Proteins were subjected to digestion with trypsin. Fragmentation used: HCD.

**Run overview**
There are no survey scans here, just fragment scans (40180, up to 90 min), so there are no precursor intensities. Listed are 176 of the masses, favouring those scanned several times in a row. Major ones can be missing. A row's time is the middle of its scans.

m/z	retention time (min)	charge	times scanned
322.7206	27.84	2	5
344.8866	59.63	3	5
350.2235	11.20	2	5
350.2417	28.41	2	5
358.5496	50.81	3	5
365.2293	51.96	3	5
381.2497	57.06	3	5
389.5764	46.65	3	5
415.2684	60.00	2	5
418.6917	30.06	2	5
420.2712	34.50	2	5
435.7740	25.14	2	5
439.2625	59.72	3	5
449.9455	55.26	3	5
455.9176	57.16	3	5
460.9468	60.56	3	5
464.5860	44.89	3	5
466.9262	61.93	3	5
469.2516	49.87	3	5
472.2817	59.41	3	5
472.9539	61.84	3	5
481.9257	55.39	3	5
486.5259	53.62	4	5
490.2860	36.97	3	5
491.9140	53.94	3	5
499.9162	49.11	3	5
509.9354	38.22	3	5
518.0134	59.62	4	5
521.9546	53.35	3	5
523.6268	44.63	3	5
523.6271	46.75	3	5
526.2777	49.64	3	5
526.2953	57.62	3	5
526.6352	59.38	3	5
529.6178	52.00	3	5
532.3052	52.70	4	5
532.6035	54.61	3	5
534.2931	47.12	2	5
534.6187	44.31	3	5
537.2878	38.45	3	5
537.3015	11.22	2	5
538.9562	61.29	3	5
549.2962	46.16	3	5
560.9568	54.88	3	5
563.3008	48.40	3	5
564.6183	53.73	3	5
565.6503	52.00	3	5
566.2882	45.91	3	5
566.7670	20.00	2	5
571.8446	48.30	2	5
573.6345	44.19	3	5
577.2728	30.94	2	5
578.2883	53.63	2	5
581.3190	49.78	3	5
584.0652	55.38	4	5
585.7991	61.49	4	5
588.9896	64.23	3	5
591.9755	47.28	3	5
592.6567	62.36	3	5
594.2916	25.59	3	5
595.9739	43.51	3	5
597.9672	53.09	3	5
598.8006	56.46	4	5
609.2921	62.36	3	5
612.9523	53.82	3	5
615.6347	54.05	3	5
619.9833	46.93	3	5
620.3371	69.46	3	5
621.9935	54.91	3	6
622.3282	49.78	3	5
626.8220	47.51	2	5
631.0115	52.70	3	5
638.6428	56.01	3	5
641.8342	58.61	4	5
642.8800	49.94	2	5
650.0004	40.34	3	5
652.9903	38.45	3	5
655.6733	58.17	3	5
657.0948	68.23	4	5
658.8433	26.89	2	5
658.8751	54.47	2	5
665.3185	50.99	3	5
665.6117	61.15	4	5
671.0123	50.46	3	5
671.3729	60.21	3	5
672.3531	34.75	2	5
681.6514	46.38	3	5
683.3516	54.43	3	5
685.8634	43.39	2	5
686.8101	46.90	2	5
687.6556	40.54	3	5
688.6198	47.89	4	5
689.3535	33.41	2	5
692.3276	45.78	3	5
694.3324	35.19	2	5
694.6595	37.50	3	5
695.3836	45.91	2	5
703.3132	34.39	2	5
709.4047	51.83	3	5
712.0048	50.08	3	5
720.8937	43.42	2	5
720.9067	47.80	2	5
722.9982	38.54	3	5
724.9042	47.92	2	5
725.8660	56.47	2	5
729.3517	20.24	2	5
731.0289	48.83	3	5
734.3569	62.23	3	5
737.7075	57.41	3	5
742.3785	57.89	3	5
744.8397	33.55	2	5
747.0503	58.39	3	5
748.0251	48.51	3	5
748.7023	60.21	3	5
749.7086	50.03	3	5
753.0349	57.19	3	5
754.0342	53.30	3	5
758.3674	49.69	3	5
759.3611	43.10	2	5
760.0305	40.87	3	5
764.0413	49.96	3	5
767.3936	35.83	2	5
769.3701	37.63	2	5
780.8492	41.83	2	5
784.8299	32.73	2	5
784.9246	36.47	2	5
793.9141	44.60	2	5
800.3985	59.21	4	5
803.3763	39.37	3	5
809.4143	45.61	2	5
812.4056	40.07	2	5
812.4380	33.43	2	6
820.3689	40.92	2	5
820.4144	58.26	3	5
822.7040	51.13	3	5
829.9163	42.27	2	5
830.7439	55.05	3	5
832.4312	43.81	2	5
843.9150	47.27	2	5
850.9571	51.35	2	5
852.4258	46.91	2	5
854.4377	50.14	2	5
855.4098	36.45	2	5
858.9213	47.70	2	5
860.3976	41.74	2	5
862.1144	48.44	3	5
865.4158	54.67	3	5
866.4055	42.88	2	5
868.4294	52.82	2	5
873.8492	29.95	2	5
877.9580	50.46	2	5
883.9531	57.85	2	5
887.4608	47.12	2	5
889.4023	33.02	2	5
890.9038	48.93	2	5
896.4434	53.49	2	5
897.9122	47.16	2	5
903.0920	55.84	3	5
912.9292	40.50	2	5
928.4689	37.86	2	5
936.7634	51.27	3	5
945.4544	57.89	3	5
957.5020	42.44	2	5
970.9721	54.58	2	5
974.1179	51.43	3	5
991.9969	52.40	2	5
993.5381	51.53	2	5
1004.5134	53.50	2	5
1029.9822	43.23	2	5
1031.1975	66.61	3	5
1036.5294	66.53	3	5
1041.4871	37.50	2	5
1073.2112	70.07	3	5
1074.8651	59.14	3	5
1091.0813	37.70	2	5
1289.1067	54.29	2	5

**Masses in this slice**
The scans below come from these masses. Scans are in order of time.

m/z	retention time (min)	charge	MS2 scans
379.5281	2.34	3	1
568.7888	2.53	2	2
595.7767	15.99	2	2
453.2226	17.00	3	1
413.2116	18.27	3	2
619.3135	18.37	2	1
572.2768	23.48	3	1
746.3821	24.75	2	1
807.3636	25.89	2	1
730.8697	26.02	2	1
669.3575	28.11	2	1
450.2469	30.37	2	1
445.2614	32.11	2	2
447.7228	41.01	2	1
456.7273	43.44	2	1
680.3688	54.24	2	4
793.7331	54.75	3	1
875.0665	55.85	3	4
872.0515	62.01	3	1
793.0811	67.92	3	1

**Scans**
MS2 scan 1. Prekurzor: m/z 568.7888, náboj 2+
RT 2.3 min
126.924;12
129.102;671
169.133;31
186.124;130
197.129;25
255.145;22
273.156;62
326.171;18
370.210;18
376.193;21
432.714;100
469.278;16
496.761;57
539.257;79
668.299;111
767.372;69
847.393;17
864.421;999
Hits: {"SGKPVEYSGGR": "99%"}
Assignments: 169.133 (int(PV-CO)), 186.124 (int(GK)), 197.129 (int(PV)), 255.145 (b(3)-H2O), 273.156 (b(3)), 326.171 (int(PVE)), 370.210 (b(4)), 376.193 (y(4)), 432.714 (y(8)(2+)), 469.278 (b(5)), 496.761 (y(9)(2+)), 539.257 (y(5)), 668.299 (y(6)), 767.372 (y(7)), 847.393 (y(8)-NH3), 864.421 (y(8))

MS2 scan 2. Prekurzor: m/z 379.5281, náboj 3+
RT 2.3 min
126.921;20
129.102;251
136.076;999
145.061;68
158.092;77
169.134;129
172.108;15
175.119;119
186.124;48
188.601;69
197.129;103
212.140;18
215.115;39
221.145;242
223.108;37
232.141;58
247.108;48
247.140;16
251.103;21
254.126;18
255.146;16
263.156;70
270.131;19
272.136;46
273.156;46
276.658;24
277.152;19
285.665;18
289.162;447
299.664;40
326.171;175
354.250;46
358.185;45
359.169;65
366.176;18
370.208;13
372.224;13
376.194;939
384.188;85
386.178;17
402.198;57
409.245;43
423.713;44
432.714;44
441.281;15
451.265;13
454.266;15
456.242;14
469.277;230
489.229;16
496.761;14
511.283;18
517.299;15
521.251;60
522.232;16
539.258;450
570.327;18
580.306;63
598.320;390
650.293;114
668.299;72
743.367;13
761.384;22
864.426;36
The same neutral mass as scan 1, at another charge and at about the same time. The peaks in common include scan 1's b(4), b(5), y(4), y(5), y(6), y(8), y(8)(2+) and y(9)(2+).
Hits: {"SGKPVEYSGGR": "99%"}
Assignments: 136.076 (Y immonium), 145.061 (b(2)), 158.092 (y(1)-NH3), 169.134 (int(PV-CO)), 175.119 (y(1)), 186.124 (int(GK)), 188.601 (y(4)(2+)), 197.129 (int(PV)), 215.115 (y(2)-NH3), 223.108 (int(YS-CO)), 232.141 (y(2)), 251.103 (int(YS)), 255.146 (b(3)-H2O), 270.131 (y(5)(2+)), 272.136 (y(3)-NH3), 273.156 (b(3)), 289.162 (y(3)), 299.664 (b(6)(2+)), 326.171 (int(PVE)), 358.185 (y(4)-H2O), 359.169 (y(4)-NH3), 370.208 (b(4)), 376.194 (y(4)), 384.188 (y(7)(2+)), 423.713 (y(8)-H2O(2+)), 432.714 (y(8)(2+)), 441.281 (a(5)), 451.265 (b(5)-H2O), 454.266 (int(KPVE)), 469.277 (b(5)), 496.761 (y(9)(2+)), 521.251 (y(5)-H2O), 522.232 (y(5)-NH3), 539.258 (y(5)), 570.327 (a(6)), 580.306 (b(6)-H2O), 598.320 (b(6)), 650.293 (y(6)-H2O), 668.299 (y(6)), 743.367 (b(7)-H2O), 761.384 (b(7)), 864.426 (y(8))

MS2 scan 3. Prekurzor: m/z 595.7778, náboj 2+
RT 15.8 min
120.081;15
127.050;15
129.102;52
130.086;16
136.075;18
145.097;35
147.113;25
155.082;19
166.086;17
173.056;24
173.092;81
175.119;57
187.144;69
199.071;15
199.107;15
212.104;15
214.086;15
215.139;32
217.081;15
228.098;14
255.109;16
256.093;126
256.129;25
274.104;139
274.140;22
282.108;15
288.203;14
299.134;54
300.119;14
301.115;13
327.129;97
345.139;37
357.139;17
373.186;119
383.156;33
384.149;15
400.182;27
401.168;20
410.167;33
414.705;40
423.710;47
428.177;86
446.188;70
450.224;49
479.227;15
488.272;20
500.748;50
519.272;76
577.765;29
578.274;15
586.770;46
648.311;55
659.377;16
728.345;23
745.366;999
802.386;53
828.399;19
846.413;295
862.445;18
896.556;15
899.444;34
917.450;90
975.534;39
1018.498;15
Hits: {"GDTATPEC(+57.02)ALR": "99%"}
Assignments: 145.097 (int(TA-CO)), 155.082 (int(TA-H2O)), 173.056 (b(2)), 173.092 (int(TA)), 175.119 (y(1)), 199.071 (int(DT-H2O)), 199.107 (int(TP)), 217.081 (int(DT)), 256.093 (b(3)-H2O), 256.129 (int(TAT-H2O)), 274.104 (b(3)), 274.140 (int(TAT)), 288.203 (y(2)), 327.129 (b(4)-H2O), 345.139 (b(4)), 373.186 (y(6)(2+)), 414.705 (y(7)-H2O(2+)), 423.710 (y(7)(2+)), 428.177 (b(5)-H2O), 446.188 (b(5)), 450.224 (y(8)-H2O(2+)), 500.748 (y(9)-H2O(2+)), 519.272 (y(4)), 586.770 (precursor-H2O(2+)), 648.311 (y(5)), 728.345 (y(6)-NH3), 745.366 (y(6)), 828.399 (y(7)-H2O), 846.413 (y(7)), 899.444 (y(8)-H2O), 917.450 (y(8)), 1018.498 (y(9))

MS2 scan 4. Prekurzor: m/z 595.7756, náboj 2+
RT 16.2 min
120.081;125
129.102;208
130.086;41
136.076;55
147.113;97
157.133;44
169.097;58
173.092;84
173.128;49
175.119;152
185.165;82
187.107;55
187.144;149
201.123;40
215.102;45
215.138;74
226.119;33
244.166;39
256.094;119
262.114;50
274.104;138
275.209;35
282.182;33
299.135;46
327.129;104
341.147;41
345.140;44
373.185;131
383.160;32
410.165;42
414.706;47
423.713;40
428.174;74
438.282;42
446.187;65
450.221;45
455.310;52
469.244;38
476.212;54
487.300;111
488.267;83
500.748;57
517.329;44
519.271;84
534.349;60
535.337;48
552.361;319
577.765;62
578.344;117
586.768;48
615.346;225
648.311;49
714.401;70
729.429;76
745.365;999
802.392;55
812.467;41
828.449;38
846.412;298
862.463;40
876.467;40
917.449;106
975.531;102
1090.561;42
The same precursor as scan 3 and at about the same time. Recurring here: scan 3's y(1), y(4), y(5), y(6), y(6)(2+), y(7), y(7)(2+) and y(8).
Hits: {"GDTATPEC(+57.02)ALR": "99%"}
Assignments: 173.092 (int(TA)), 175.119 (y(1)), 256.094 (b(3)-H2O), 274.104 (b(3)), 327.129 (b(4)-H2O), 345.140 (b(4)), 373.185 (y(6)(2+)), 414.706 (y(7)-H2O(2+)), 423.713 (y(7)(2+)), 428.174 (b(5)-H2O), 446.187 (b(5)), 450.221 (y(8)-H2O(2+)), 500.748 (y(9)-H2O(2+)), 519.271 (y(4)), 586.768 (precursor-H2O(2+)), 648.311 (y(5)), 745.365 (y(6)), 846.412 (y(7)), 917.449 (y(8))

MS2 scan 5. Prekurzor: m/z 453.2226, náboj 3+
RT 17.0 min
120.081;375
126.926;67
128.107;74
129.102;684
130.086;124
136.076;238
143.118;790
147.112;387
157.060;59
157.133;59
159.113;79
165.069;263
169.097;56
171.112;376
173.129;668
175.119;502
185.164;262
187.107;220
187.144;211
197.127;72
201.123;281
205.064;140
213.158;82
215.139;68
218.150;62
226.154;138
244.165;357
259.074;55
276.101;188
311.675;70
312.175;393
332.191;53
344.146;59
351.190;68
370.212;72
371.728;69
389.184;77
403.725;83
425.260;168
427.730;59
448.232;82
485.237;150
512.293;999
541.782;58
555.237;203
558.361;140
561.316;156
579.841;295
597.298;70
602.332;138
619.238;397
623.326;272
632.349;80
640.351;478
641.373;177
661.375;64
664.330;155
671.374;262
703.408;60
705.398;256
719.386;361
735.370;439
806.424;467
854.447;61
Hits: {"M(+15.99)QLDDVQSLHR": "99%"}
Assignments: 175.119 (y(1)), 259.074 (b(2)-NH3), 276.101 (b(2)), 311.675 (y(5)-H2O(2+)), 312.175 (y(2)), 344.146 (int(LDD)), 370.212 (y(6)(2+)), 389.184 (b(3)), 425.260 (y(3)), 427.730 (y(7)(2+)), 485.237 (y(8)(2+)), 512.293 (y(4)), 541.782 (y(9)(2+)), 555.237 (b(5)-CH4SO), 597.298 (y(10)-NH3(2+)), 619.238 (b(5)), 623.326 (y(5)-NH3), 640.351 (y(5)), 854.447 (y(7))

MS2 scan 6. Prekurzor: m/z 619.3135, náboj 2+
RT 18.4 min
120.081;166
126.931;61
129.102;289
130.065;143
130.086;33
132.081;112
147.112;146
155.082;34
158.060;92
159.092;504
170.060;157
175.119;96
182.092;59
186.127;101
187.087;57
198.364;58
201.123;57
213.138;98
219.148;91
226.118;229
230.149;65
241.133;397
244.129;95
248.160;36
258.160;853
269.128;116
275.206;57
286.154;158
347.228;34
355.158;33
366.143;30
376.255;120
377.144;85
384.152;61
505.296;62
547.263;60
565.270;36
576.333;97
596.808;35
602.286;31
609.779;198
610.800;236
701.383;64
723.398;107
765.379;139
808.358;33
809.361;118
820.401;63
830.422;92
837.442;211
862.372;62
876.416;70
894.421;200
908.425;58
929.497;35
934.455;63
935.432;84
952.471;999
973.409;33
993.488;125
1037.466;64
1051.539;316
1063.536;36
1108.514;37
Hits: {"WVDNFAETKK": "99%"}
Assignments: 120.081 (F immonium), 129.102 (y(1)-H2O), 130.086 (y(1)-NH3), 147.112 (y(1)), 159.092 (W immonium), 230.149 (int(TK)), 258.160 (a(2)), 275.206 (y(2)), 286.154 (b(2)), 376.255 (y(3)), 377.144 (int(DNF)), 505.296 (y(4)), 576.333 (y(5)), 610.800 (precursor-NH3(2+)), 723.398 (y(6)), 837.442 (y(7)), 862.372 (b(7)), 934.455 (y(8)-H2O), 952.471 (y(8)), 1051.539 (y(9))

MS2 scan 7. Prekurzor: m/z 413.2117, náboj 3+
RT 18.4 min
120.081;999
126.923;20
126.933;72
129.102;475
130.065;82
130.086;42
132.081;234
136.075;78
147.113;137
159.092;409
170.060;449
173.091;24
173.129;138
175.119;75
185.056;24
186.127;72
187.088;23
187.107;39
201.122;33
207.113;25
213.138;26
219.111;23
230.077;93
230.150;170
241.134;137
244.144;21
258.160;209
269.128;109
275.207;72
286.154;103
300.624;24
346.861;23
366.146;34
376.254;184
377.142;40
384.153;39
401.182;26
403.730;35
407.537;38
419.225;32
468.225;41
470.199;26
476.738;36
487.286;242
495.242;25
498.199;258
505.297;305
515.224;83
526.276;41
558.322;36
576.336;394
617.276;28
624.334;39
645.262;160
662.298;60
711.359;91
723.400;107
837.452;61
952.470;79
The same neutral mass as scan 6, at another charge and at about the same time. Recurring here: scan 6's y(1), y(2), y(3), y(4), y(5), y(6), y(7) and y(8).
Hits: {"WVDNFAETKK": "99%"}
Assignments: 120.081 (F immonium), 129.102 (y(1)-H2O), 130.086 (y(1)-NH3), 147.113 (y(1)), 159.092 (W immonium), 219.111 (int(FA)), 230.077 (int(DN)), 230.150 (int(TK)), 244.144 (y(4)-H2O(2+)), 258.160 (a(2)), 275.207 (y(2)), 286.154 (b(2)), 376.254 (y(3)), 377.142 (int(DNF)), 401.182 (b(3)), 407.537 (precursor-NH3(3+)), 419.225 (y(7)(2+)), 468.225 (y(8)-NH3(2+)), 476.738 (y(8)(2+)), 487.286 (y(4)-H2O), 498.199 (b(4)-NH3), 505.297 (y(4)), 515.224 (b(4)), 526.276 (y(9)(2+)), 558.322 (y(5)-H2O), 576.336 (y(5)), 645.262 (b(5)-NH3), 662.298 (b(5)), 723.400 (y(6)), 837.452 (y(7)), 952.470 (y(8))

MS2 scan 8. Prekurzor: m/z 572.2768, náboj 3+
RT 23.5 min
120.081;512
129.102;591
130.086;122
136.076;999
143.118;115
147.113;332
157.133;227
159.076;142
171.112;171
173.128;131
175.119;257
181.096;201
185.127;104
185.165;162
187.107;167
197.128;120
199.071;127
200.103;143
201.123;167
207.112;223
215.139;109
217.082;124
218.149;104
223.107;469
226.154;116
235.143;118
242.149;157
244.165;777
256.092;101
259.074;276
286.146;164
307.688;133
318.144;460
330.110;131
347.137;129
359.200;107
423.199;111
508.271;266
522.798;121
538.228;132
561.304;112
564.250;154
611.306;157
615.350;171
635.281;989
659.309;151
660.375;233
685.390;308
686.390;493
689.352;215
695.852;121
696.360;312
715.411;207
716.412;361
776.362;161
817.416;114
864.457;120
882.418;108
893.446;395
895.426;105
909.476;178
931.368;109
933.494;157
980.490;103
Hits: {"KALM(+15.99)TVFGSEPDM(+15.99)TR": "99%"}
Assignments: 120.081 (F immonium), 175.119 (y(1)), 286.146 (y(5)-CH4SO(2+)), 318.144 (y(5)(2+)), 359.200 (y(3)-CH4SO), 423.199 (y(3)), 538.228 (y(4)), 561.304 (b(5)), 635.281 (y(5)), 660.375 (b(6)), 864.457 (b(8)), 933.494 (b(9)-H2O)

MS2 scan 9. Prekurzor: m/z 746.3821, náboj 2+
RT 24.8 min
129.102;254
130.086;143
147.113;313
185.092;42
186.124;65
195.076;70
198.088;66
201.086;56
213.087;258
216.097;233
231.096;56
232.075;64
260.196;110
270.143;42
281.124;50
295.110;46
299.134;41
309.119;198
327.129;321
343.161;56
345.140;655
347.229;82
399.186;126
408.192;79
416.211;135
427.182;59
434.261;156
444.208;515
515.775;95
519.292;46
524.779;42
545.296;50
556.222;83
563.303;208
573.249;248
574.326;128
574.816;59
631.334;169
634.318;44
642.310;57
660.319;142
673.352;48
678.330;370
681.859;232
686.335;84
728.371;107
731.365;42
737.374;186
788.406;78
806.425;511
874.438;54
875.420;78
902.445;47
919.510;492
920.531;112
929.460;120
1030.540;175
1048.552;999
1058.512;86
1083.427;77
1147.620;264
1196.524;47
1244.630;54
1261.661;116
Hits: {"(+42.01)-STNVEIKDESSLK": "99%"}
Assignments: 129.102 (y(1)-H2O), 130.086 (y(1)-NH3), 147.113 (y(1)), 198.088 (int(TN-H2O)), 213.087 (b(2)-H2O), 216.097 (int(TN)), 231.096 (b(2)), 260.196 (y(2)), 327.129 (b(3)-H2O), 343.161 (int(NVE)), 345.140 (b(3)), 347.229 (y(3)), 416.211 (a(4)), 427.182 (b(4)-NH3), 434.261 (y(4)), 444.208 (b(4)), 515.775 (y(9)-H2O(2+)), 524.779 (y(9)(2+)), 545.296 (y(5)-H2O), 556.222 (b(5)-NH3), 563.303 (y(5)), 573.249 (b(5)), 631.334 (y(11)(2+)), 660.319 (y(6)-H2O), 673.352 (y(12)-NH3(2+)), 678.330 (y(6)), 681.859 (y(12)(2+)), 686.335 (b(6)), 737.374 (precursor-H2O(2+)), 806.425 (y(7)), 919.510 (y(8)), 929.460 (b(8)), 1030.540 (y(9)-H2O), 1048.552 (y(9)), 1147.620 (y(10)), 1244.630 (y(11)-NH3), 1261.661 (y(11))

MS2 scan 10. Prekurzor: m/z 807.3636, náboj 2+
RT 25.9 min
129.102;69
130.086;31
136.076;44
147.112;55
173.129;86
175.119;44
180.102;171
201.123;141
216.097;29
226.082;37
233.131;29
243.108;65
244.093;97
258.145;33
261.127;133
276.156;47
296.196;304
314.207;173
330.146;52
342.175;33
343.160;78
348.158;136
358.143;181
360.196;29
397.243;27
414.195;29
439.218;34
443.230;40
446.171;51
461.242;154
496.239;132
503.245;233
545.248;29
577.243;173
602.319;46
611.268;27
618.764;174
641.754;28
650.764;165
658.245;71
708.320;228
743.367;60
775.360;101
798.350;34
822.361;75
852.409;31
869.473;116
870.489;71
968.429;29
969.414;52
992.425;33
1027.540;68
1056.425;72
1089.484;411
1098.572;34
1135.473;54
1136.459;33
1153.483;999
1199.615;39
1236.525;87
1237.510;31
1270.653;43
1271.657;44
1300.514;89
Hits: {"ISIM(+15.99)PSM(+15.99)NPDGYEK": "99%"}
Assignments: 129.102 (y(1)-H2O), 130.086 (y(1)-NH3), 136.076 (Y immonium), 147.112 (y(1)), 173.129 (a(2)), 201.123 (b(2)), 233.131 (int(IM(+15.99)-CO)), 258.145 (y(2)-H2O), 261.127 (int(IM(+15.99))), 276.156 (y(2)), 296.196 (b(3)-H2O), 314.207 (b(3)), 330.146 (int(SIM(+15.99)-H2O)), 348.158 (int(SIM(+15.99))), 397.243 (b(4)-CH4SO), 439.218 (y(3)), 443.230 (b(4)-H2O), 446.171 (int(PSM(+15.99)N)), 461.242 (b(4)), 496.239 (y(4)), 545.248 (y(10)-CH4SO(2+)), 577.243 (y(10)(2+)), 611.268 (y(5)), 618.764 (y(11)-CH4SO(2+)), 641.754 (y(11)-H2O(2+)), 650.764 (y(11)(2+)), 658.245 (int(PSM(+15.99)NPD)), 708.320 (y(6)), 775.360 (precursor-CH4SO(2+)), 798.350 (precursor-H2O(2+)), 822.361 (y(7)), 992.425 (y(9)-CH4SO), 1056.425 (y(9)), 1089.484 (y(10)-CH4SO), 1135.473 (y(10)-H2O), 1136.459 (y(10)-NH3), 1153.483 (y(10)), 1236.525 (y(11)-CH4SO), 1300.514 (y(11))

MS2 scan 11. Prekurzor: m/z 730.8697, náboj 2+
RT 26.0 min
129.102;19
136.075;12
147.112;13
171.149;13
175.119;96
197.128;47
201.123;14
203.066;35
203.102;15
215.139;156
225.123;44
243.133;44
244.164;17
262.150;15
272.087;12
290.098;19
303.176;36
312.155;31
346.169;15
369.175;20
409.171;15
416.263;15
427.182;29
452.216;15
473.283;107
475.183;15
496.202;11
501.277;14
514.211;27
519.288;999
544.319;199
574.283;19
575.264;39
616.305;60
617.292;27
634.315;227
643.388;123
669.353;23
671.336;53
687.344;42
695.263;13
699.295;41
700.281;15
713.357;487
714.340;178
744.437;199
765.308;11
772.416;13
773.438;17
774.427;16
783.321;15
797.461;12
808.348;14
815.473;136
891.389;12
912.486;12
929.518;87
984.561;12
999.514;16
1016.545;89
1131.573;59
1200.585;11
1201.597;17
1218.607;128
Hits: {"ELSDSNATVAGLQR": "99%"}
Assignments: 175.119 (y(1)), 215.139 (a(2)), 225.123 (b(2)-H2O), 243.133 (b(2)), 272.087 (int(SDS-H2O)), 290.098 (int(SDS)), 303.176 (y(2)), 312.155 (b(3)-H2O), 416.263 (y(3)), 427.182 (b(4)-H2O), 473.283 (y(4)), 514.211 (b(5)-H2O), 544.319 (y(5)), 643.388 (y(6)), 699.295 (b(7)-H2O), 700.281 (b(7)-NH3), 744.437 (y(7)), 797.461 (y(8)-H2O), 815.473 (y(8)), 912.486 (y(9)-NH3), 929.518 (y(9)), 999.514 (y(10)-NH3), 1016.545 (y(10)), 1131.573 (y(11)), 1200.585 (y(12)-H2O), 1218.607 (y(12))

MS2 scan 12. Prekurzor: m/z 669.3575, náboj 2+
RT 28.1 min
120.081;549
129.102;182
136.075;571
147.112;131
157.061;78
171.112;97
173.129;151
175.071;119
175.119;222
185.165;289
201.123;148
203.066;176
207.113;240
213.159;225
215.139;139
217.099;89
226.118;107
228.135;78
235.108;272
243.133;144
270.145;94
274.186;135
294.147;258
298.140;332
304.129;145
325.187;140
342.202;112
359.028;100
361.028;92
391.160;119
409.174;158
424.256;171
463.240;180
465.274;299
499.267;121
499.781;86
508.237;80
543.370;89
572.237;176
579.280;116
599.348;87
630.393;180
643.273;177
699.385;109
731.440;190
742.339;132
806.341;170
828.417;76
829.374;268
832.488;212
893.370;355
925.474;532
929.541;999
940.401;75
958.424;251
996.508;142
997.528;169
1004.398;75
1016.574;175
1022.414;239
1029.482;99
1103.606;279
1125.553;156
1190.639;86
Hits: {"FSSSPTTSGVVLR": "99%"}
Assignments: 120.081 (F immonium), 175.119 (y(1)), 207.113 (a(2)), 217.099 (b(2)-H2O), 235.108 (b(2)), 294.147 (a(3)), 304.129 (b(3)-H2O), 391.160 (b(4)-H2O), 409.174 (b(4)), 465.274 (y(9)(2+)), 499.781 (y(10)-H2O(2+)), 630.393 (y(6)), 731.440 (y(7)), 832.488 (y(8)), 929.541 (y(9)), 1016.574 (y(10)), 1103.606 (y(11)), 1190.639 (y(12))

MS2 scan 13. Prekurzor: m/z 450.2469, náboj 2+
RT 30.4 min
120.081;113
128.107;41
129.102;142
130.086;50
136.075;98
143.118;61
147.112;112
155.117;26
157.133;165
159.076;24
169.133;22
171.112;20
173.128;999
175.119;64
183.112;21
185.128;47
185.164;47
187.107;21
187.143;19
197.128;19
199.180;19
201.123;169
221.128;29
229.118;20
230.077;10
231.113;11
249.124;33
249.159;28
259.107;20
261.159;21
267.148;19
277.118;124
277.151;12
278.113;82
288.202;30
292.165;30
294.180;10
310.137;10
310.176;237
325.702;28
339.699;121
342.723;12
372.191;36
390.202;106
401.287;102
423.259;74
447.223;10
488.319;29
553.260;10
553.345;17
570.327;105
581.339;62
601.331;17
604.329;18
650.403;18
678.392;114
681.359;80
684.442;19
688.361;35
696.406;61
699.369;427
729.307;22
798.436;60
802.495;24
Hits: {"TVEFLYK": "99%"}
Assignments: 120.081 (F immonium), 129.102 (y(1)-H2O), 130.086 (y(1)-NH3), 136.075 (Y immonium), 147.112 (y(1)), 173.128 (a(2)), 183.112 (b(2)-H2O), 201.123 (b(2)), 229.118 (int(VE)), 249.124 (int(EF-CO)), 259.107 (int(EF-H2O)), 261.159 (int(FL)), 277.118 (int(EF)), 277.151 (y(4)-NH3(2+)), 292.165 (y(2)-H2O), 310.176 (y(2)), 372.191 (int(EFL-H2O)), 390.202 (int(EFL)), 423.259 (y(3)), 553.260 (int(EFLY)), 570.327 (y(4)), 681.359 (y(5)-H2O), 699.369 (y(5)), 798.436 (y(6))

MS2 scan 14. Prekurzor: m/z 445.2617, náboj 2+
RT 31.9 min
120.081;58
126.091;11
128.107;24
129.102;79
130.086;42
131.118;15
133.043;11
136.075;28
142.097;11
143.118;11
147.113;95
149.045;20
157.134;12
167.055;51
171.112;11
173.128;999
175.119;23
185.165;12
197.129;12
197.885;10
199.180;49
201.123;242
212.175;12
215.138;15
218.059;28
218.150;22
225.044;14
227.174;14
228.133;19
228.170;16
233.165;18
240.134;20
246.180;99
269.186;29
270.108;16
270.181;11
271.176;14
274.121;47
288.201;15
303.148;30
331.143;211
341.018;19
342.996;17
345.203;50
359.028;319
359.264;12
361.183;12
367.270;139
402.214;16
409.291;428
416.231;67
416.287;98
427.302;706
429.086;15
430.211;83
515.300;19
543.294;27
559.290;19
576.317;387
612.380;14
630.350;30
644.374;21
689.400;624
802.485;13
Hits: {"SLIC(+57.02)GIVK": "99%"}
Assignments: 129.102 (y(1)-H2O), 130.086 (y(1)-NH3), 133.043 (C(cam) immonium), 143.118 (int(GI-CO)), 147.113 (y(1)), 171.112 (int(GI)), 173.128 (a(2)), 199.180 (int(LI-CO)), 201.123 (b(2)), 218.059 (int(C(+57.02)G)), 227.174 (int(LI)), 228.170 (y(2)-H2O), 246.180 (y(2)), 270.181 (int(GIV)), 274.121 (int(IC(+57.02))), 331.143 (int(IC(+57.02)G)), 345.203 (y(6)(2+)), 359.264 (y(3)), 416.287 (y(4)), 430.211 (int(C(+57.02)GIV)), 559.290 (y(5)-NH3), 576.317 (y(5)), 689.400 (y(6)), 802.485 (y(7))

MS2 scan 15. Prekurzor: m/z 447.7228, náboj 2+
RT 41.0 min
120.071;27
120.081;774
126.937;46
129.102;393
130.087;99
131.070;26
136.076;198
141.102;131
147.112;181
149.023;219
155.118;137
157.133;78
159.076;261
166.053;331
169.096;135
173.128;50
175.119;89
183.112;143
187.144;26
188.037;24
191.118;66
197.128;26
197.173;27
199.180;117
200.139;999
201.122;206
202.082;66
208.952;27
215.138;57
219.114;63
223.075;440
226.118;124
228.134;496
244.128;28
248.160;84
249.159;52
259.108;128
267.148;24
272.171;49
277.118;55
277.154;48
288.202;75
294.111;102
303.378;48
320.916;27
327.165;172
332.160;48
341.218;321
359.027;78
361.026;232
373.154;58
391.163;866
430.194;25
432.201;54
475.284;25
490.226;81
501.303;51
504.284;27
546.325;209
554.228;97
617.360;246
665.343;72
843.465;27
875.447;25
Hits: {"NILYPAGM(+15.99)": "99%"}
Assignments: 136.076 (Y immonium), 141.102 (int(PA-CO)), 159.076 (y(2)-CH4SO), 166.053 (y(1)), 169.096 (int(PA)), 200.139 (a(2)), 223.075 (y(2)), 226.118 (int(PAG)), 228.134 (b(2)), 249.159 (int(LY-CO)), 277.154 (int(LY)), 294.111 (y(3)), 327.165 (y(4)-CH4SO), 332.160 (int(YPA)), 341.218 (b(3)), 373.154 (y(4)-H2O), 391.163 (y(4)), 490.226 (y(5)-CH4SO), 504.284 (b(4)), 554.228 (y(5))

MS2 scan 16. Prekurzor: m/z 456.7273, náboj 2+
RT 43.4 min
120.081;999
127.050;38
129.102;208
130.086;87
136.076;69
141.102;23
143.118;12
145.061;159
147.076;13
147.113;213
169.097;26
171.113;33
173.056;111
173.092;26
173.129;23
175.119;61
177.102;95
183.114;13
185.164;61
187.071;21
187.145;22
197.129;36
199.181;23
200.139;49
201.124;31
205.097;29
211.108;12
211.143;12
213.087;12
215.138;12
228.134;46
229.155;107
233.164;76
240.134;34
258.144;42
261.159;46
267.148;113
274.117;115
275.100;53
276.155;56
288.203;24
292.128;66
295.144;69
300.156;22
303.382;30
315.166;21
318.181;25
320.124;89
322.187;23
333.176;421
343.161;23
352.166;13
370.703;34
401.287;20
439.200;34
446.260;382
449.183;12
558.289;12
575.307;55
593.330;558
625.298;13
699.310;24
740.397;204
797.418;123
Hits: {"N(+0.98)GFFIGEK": "99%"}
Assignments: 120.081 (F immonium), 129.102 (y(1)-H2O), 130.086 (y(1)-NH3), 143.118 (int(IG-CO)), 145.061 (a(2)), 147.113 (y(1)), 171.113 (int(IG)), 173.056 (b(2)), 177.102 (int(GF-CO)), 187.071 (int(GE)), 205.097 (int(GF)), 233.164 (int(FI-CO)), 258.144 (y(2)-H2O), 261.159 (int(FI)), 267.148 (int(FF-CO)), 276.155 (y(2)), 292.128 (a(3)), 295.144 (int(FF)), 300.156 (int(IGE)), 315.166 (y(3)-H2O), 318.181 (int(FIG)), 320.124 (b(3)), 333.176 (y(3)), 352.166 (int(GFF)), 370.703 (y(6)(2+)), 446.260 (y(4)), 449.183 (b(4)-H2O), 593.330 (y(5)), 740.397 (y(6)), 797.418 (y(7))

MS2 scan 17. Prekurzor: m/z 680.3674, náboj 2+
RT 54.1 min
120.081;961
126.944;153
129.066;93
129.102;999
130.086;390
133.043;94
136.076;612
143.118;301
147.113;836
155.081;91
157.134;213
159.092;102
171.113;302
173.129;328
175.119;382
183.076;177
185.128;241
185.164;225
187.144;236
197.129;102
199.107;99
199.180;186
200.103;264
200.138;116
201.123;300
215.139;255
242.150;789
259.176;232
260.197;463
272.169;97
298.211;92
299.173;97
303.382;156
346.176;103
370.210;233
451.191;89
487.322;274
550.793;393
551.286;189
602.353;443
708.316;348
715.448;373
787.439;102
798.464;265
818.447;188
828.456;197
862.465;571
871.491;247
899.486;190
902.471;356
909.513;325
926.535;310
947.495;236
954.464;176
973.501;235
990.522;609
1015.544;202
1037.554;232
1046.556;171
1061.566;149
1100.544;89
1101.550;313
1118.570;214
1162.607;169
Hits: {"AGLQQM(+15.99)IDNILK": "99%"}
Assignments: 129.066 (b(2)), 129.102 (y(1)-H2O), 130.086 (y(1)-NH3), 147.113 (y(1)), 242.150 (b(3)), 260.197 (y(2)), 299.173 (int(GLQ)), 370.210 (b(4)), 487.322 (y(4)), 550.793 (y(9)-H2O(2+)), 551.286 (y(9)-NH3(2+)), 602.353 (y(5)), 715.448 (y(6)), 862.465 (y(7)), 926.535 (y(8)-CH4SO), 973.501 (y(8)-NH3), 990.522 (y(8)), 1100.544 (b(10)), 1101.550 (y(9)-NH3), 1118.570 (y(9))

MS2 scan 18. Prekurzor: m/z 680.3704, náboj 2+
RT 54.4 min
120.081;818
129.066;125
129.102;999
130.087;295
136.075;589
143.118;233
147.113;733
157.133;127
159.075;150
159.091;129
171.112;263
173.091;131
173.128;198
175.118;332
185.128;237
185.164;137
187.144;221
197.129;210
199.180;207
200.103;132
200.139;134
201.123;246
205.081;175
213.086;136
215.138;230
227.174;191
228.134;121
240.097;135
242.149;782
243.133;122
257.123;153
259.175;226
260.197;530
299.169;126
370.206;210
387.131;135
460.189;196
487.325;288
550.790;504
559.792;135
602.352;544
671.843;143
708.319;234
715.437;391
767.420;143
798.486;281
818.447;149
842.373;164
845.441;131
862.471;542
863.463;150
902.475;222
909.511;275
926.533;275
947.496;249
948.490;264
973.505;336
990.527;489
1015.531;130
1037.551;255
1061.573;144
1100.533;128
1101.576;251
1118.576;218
The same precursor as scan 17 and at about the same time. The peaks in common include that scan's y(1), y(2), y(4), y(5), y(6), y(7), y(8) and y(9).
Hits: {"AGLQQM(+15.99)IDNILK": "99%"}
Assignments: 129.066 (b(2)), 129.102 (y(1)-H2O), 130.087 (y(1)-NH3), 147.113 (y(1)), 242.149 (b(3)), 260.197 (y(2)), 299.169 (int(GLQ)), 370.206 (b(4)), 487.325 (y(4)), 550.790 (y(9)-H2O(2+)), 559.792 (y(9)(2+)), 602.352 (y(5)), 671.843 (precursor-NH3(2+)), 715.437 (y(6)), 845.441 (y(7)-NH3), 862.471 (y(7)), 926.533 (y(8)-CH4SO), 973.505 (y(8)-NH3), 990.527 (y(8)), 1100.533 (b(10)), 1101.576 (y(9)-NH3), 1118.576 (y(9))

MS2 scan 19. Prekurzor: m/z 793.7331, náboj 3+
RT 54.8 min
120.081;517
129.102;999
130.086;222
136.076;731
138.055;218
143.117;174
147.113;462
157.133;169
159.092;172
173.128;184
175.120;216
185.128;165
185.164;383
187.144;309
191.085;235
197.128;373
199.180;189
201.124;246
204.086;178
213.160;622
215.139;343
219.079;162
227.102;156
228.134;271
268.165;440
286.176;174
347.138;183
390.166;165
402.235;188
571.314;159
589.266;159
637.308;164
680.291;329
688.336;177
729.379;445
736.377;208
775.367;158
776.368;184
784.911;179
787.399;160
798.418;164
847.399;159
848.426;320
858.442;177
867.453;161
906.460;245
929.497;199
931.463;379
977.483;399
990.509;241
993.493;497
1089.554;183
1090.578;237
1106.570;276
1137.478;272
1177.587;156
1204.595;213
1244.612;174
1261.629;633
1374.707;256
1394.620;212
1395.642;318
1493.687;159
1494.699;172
Hits: {"M(+15.99)AQEIVQKEEALALLM(+31.99)EQEK": "40%"}
Assignments: 129.102 (y(1)-H2O), 130.086 (y(1)-NH3), 147.113 (y(1)), 191.085 (a(2)), 219.079 (b(2)), 347.138 (b(3)), 589.266 (b(5)), 637.308 (b(11)(2+)), 688.336 (b(6)), 993.493 (y(8)), 1089.554 (y(9)-NH3), 1106.570 (y(9))

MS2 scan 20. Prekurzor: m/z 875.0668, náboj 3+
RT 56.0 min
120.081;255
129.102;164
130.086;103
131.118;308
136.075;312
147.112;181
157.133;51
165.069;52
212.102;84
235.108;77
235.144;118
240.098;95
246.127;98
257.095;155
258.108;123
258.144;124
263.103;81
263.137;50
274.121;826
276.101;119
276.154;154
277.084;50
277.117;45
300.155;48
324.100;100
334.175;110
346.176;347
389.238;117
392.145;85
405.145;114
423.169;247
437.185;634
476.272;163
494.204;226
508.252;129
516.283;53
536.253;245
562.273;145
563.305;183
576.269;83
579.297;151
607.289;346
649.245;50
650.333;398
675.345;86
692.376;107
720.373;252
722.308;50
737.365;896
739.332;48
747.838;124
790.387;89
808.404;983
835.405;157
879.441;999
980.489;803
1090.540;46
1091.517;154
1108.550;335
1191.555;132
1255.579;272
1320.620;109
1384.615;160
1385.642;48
Hits: {"LC(+57.02)YVALDFEQEM(+15.99)QTAASSSSLEK": "99%"}
Assignments: 120.081 (F immonium), 129.102 (y(1)-H2O), 130.086 (y(1)-NH3), 136.075 (Y immonium), 147.112 (y(1)), 235.108 (int(DF-CO)), 235.144 (int(YV-CO)), 240.098 (int(EQ-H2O)), 246.127 (a(2)), 258.108 (int(EQ)), 258.144 (y(2)-H2O), 263.103 (int(DF)), 263.137 (int(YV)), 274.121 (b(2)), 276.101 (int(M(+15.99)Q)), 276.154 (y(2)), 277.084 (int(EM(+15.99))), 277.117 (int(FE)), 300.155 (int(ALD)), 324.100 (int(C(+57.02)Y)), 334.175 (int(YVA)), 389.238 (y(3)), 392.145 (int(DFE)), 405.145 (int(QEM(+15.99))), 423.169 (int(C(+57.02)YV)), 437.185 (b(3)), 476.272 (y(4)), 494.204 (int(C(+57.02)YVA)), 536.253 (b(4)), 563.305 (y(5)), 579.297 (a(5)), 607.289 (b(5)), 650.333 (y(6)), 692.376 (a(6)), 720.373 (b(6)), 737.365 (y(7)), 747.838 (y(14)-H2O(2+)), 790.387 (y(8)-H2O), 808.404 (y(8)), 835.405 (b(7)), 879.441 (y(9)), 980.489 (y(10)), 1090.540 (y(11)-H2O), 1091.517 (y(11)-NH3), 1108.550 (y(11)), 1255.579 (y(12)), 1320.620 (y(13)-CH4SO), 1384.615 (y(13))

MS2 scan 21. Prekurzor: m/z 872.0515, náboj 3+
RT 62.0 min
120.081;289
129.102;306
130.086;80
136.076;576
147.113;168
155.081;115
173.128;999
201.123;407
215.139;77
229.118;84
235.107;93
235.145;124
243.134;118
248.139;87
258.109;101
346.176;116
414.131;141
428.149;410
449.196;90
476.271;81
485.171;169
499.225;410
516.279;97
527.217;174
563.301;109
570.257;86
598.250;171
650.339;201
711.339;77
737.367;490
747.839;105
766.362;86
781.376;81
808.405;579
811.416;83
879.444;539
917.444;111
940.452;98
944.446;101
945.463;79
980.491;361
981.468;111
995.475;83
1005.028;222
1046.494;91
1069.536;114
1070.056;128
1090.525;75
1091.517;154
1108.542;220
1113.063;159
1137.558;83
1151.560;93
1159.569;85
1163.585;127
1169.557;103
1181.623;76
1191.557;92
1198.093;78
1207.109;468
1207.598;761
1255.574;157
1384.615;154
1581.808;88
Relative to scan 20, the neutral mass is about 9.05 Da lighter. Shared peaks include that scan's y(6), y(7), y(8), y(9), y(10), y(11), y(12) and y(13). Shifted by that mass: that scan's b(3) to 428.149, b(4) to 527.217, b(5) to 598.250, b(6) to 711.339.
Hits: {"LC(+47.98)YVALDFEQEM(+15.99)QTAASSSSLEK": "85%"}
Assignments: 120.081 (F immonium), 129.102 (y(1)-H2O), 130.086 (y(1)-NH3), 136.076 (Y immonium), 147.113 (y(1)), 173.128 (int(SL-CO)), 201.123 (int(SL)), 215.139 (int(LE-CO)), 229.118 (int(LD)), 243.134 (int(LE)), 258.109 (int(EQ)), 414.131 (int(C(+47.98)YV)), 428.149 (b(3)), 476.271 (y(4)), 485.171 (int(C(+47.98)YVA)), 499.225 (a(4)), 527.217 (b(4)), 563.301 (y(5)), 570.257 (a(5)), 598.250 (b(5)), 650.339 (y(6)), 711.339 (b(6)), 737.367 (y(7)), 747.839 (y(14)-H2O(2+)), 808.405 (y(8)), 879.444 (y(9)), 980.491 (y(10)), 1090.525 (y(11)-H2O), 1091.517 (y(11)-NH3), 1108.542 (y(11)), 1255.574 (y(12)), 1384.615 (y(13))

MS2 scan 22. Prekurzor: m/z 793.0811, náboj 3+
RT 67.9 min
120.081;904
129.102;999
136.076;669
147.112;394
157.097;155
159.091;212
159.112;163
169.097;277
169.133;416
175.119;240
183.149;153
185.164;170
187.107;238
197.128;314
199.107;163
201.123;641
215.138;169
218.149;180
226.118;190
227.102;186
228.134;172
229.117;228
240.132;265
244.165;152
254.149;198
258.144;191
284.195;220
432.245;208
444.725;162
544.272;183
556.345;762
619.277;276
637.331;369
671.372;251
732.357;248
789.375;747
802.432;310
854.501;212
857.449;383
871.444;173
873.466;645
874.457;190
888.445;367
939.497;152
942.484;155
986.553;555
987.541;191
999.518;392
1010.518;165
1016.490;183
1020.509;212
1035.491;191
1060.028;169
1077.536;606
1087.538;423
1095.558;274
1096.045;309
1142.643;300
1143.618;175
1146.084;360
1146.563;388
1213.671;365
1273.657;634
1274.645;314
Hits: no confident match

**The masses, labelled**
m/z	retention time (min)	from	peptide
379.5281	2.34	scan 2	SGKPVEYSGGR
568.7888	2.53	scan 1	SGKPVEYSGGR
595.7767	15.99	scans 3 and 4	GDTATPEC(+57.02)ALR
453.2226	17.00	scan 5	M(+15.99)QLDDVQSLHR
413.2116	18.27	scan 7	WVDNFAETKK
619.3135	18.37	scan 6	WVDNFAETKK
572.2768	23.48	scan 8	KALM(+15.99)TVFGSEPDM(+15.99)TR
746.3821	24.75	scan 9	(+42.01)-STNVEIKDESSLK
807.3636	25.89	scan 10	ISIM(+15.99)PSM(+15.99)NPDGYEK
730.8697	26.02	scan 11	ELSDSNATVAGLQR
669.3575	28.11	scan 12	FSSSPTTSGVVLR
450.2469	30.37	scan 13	TVEFLYK
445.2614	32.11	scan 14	SLIC(+57.02)GIVK
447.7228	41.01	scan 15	NILYPAGM(+15.99)
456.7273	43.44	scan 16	N(+0.98)GFFIGEK
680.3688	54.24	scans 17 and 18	AGLQQM(+15.99)IDNILK
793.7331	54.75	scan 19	M(+15.99)AQEIVQKEEALALLM(+31.99)EQEK (only a guess)
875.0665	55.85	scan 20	LC(+57.02)YVALDFEQEM(+15.99)QTAASSSSLEK
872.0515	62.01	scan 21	LC(+47.98)YVALDFEQEM(+15.99)QTAASSSSLEK
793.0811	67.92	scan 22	unassigned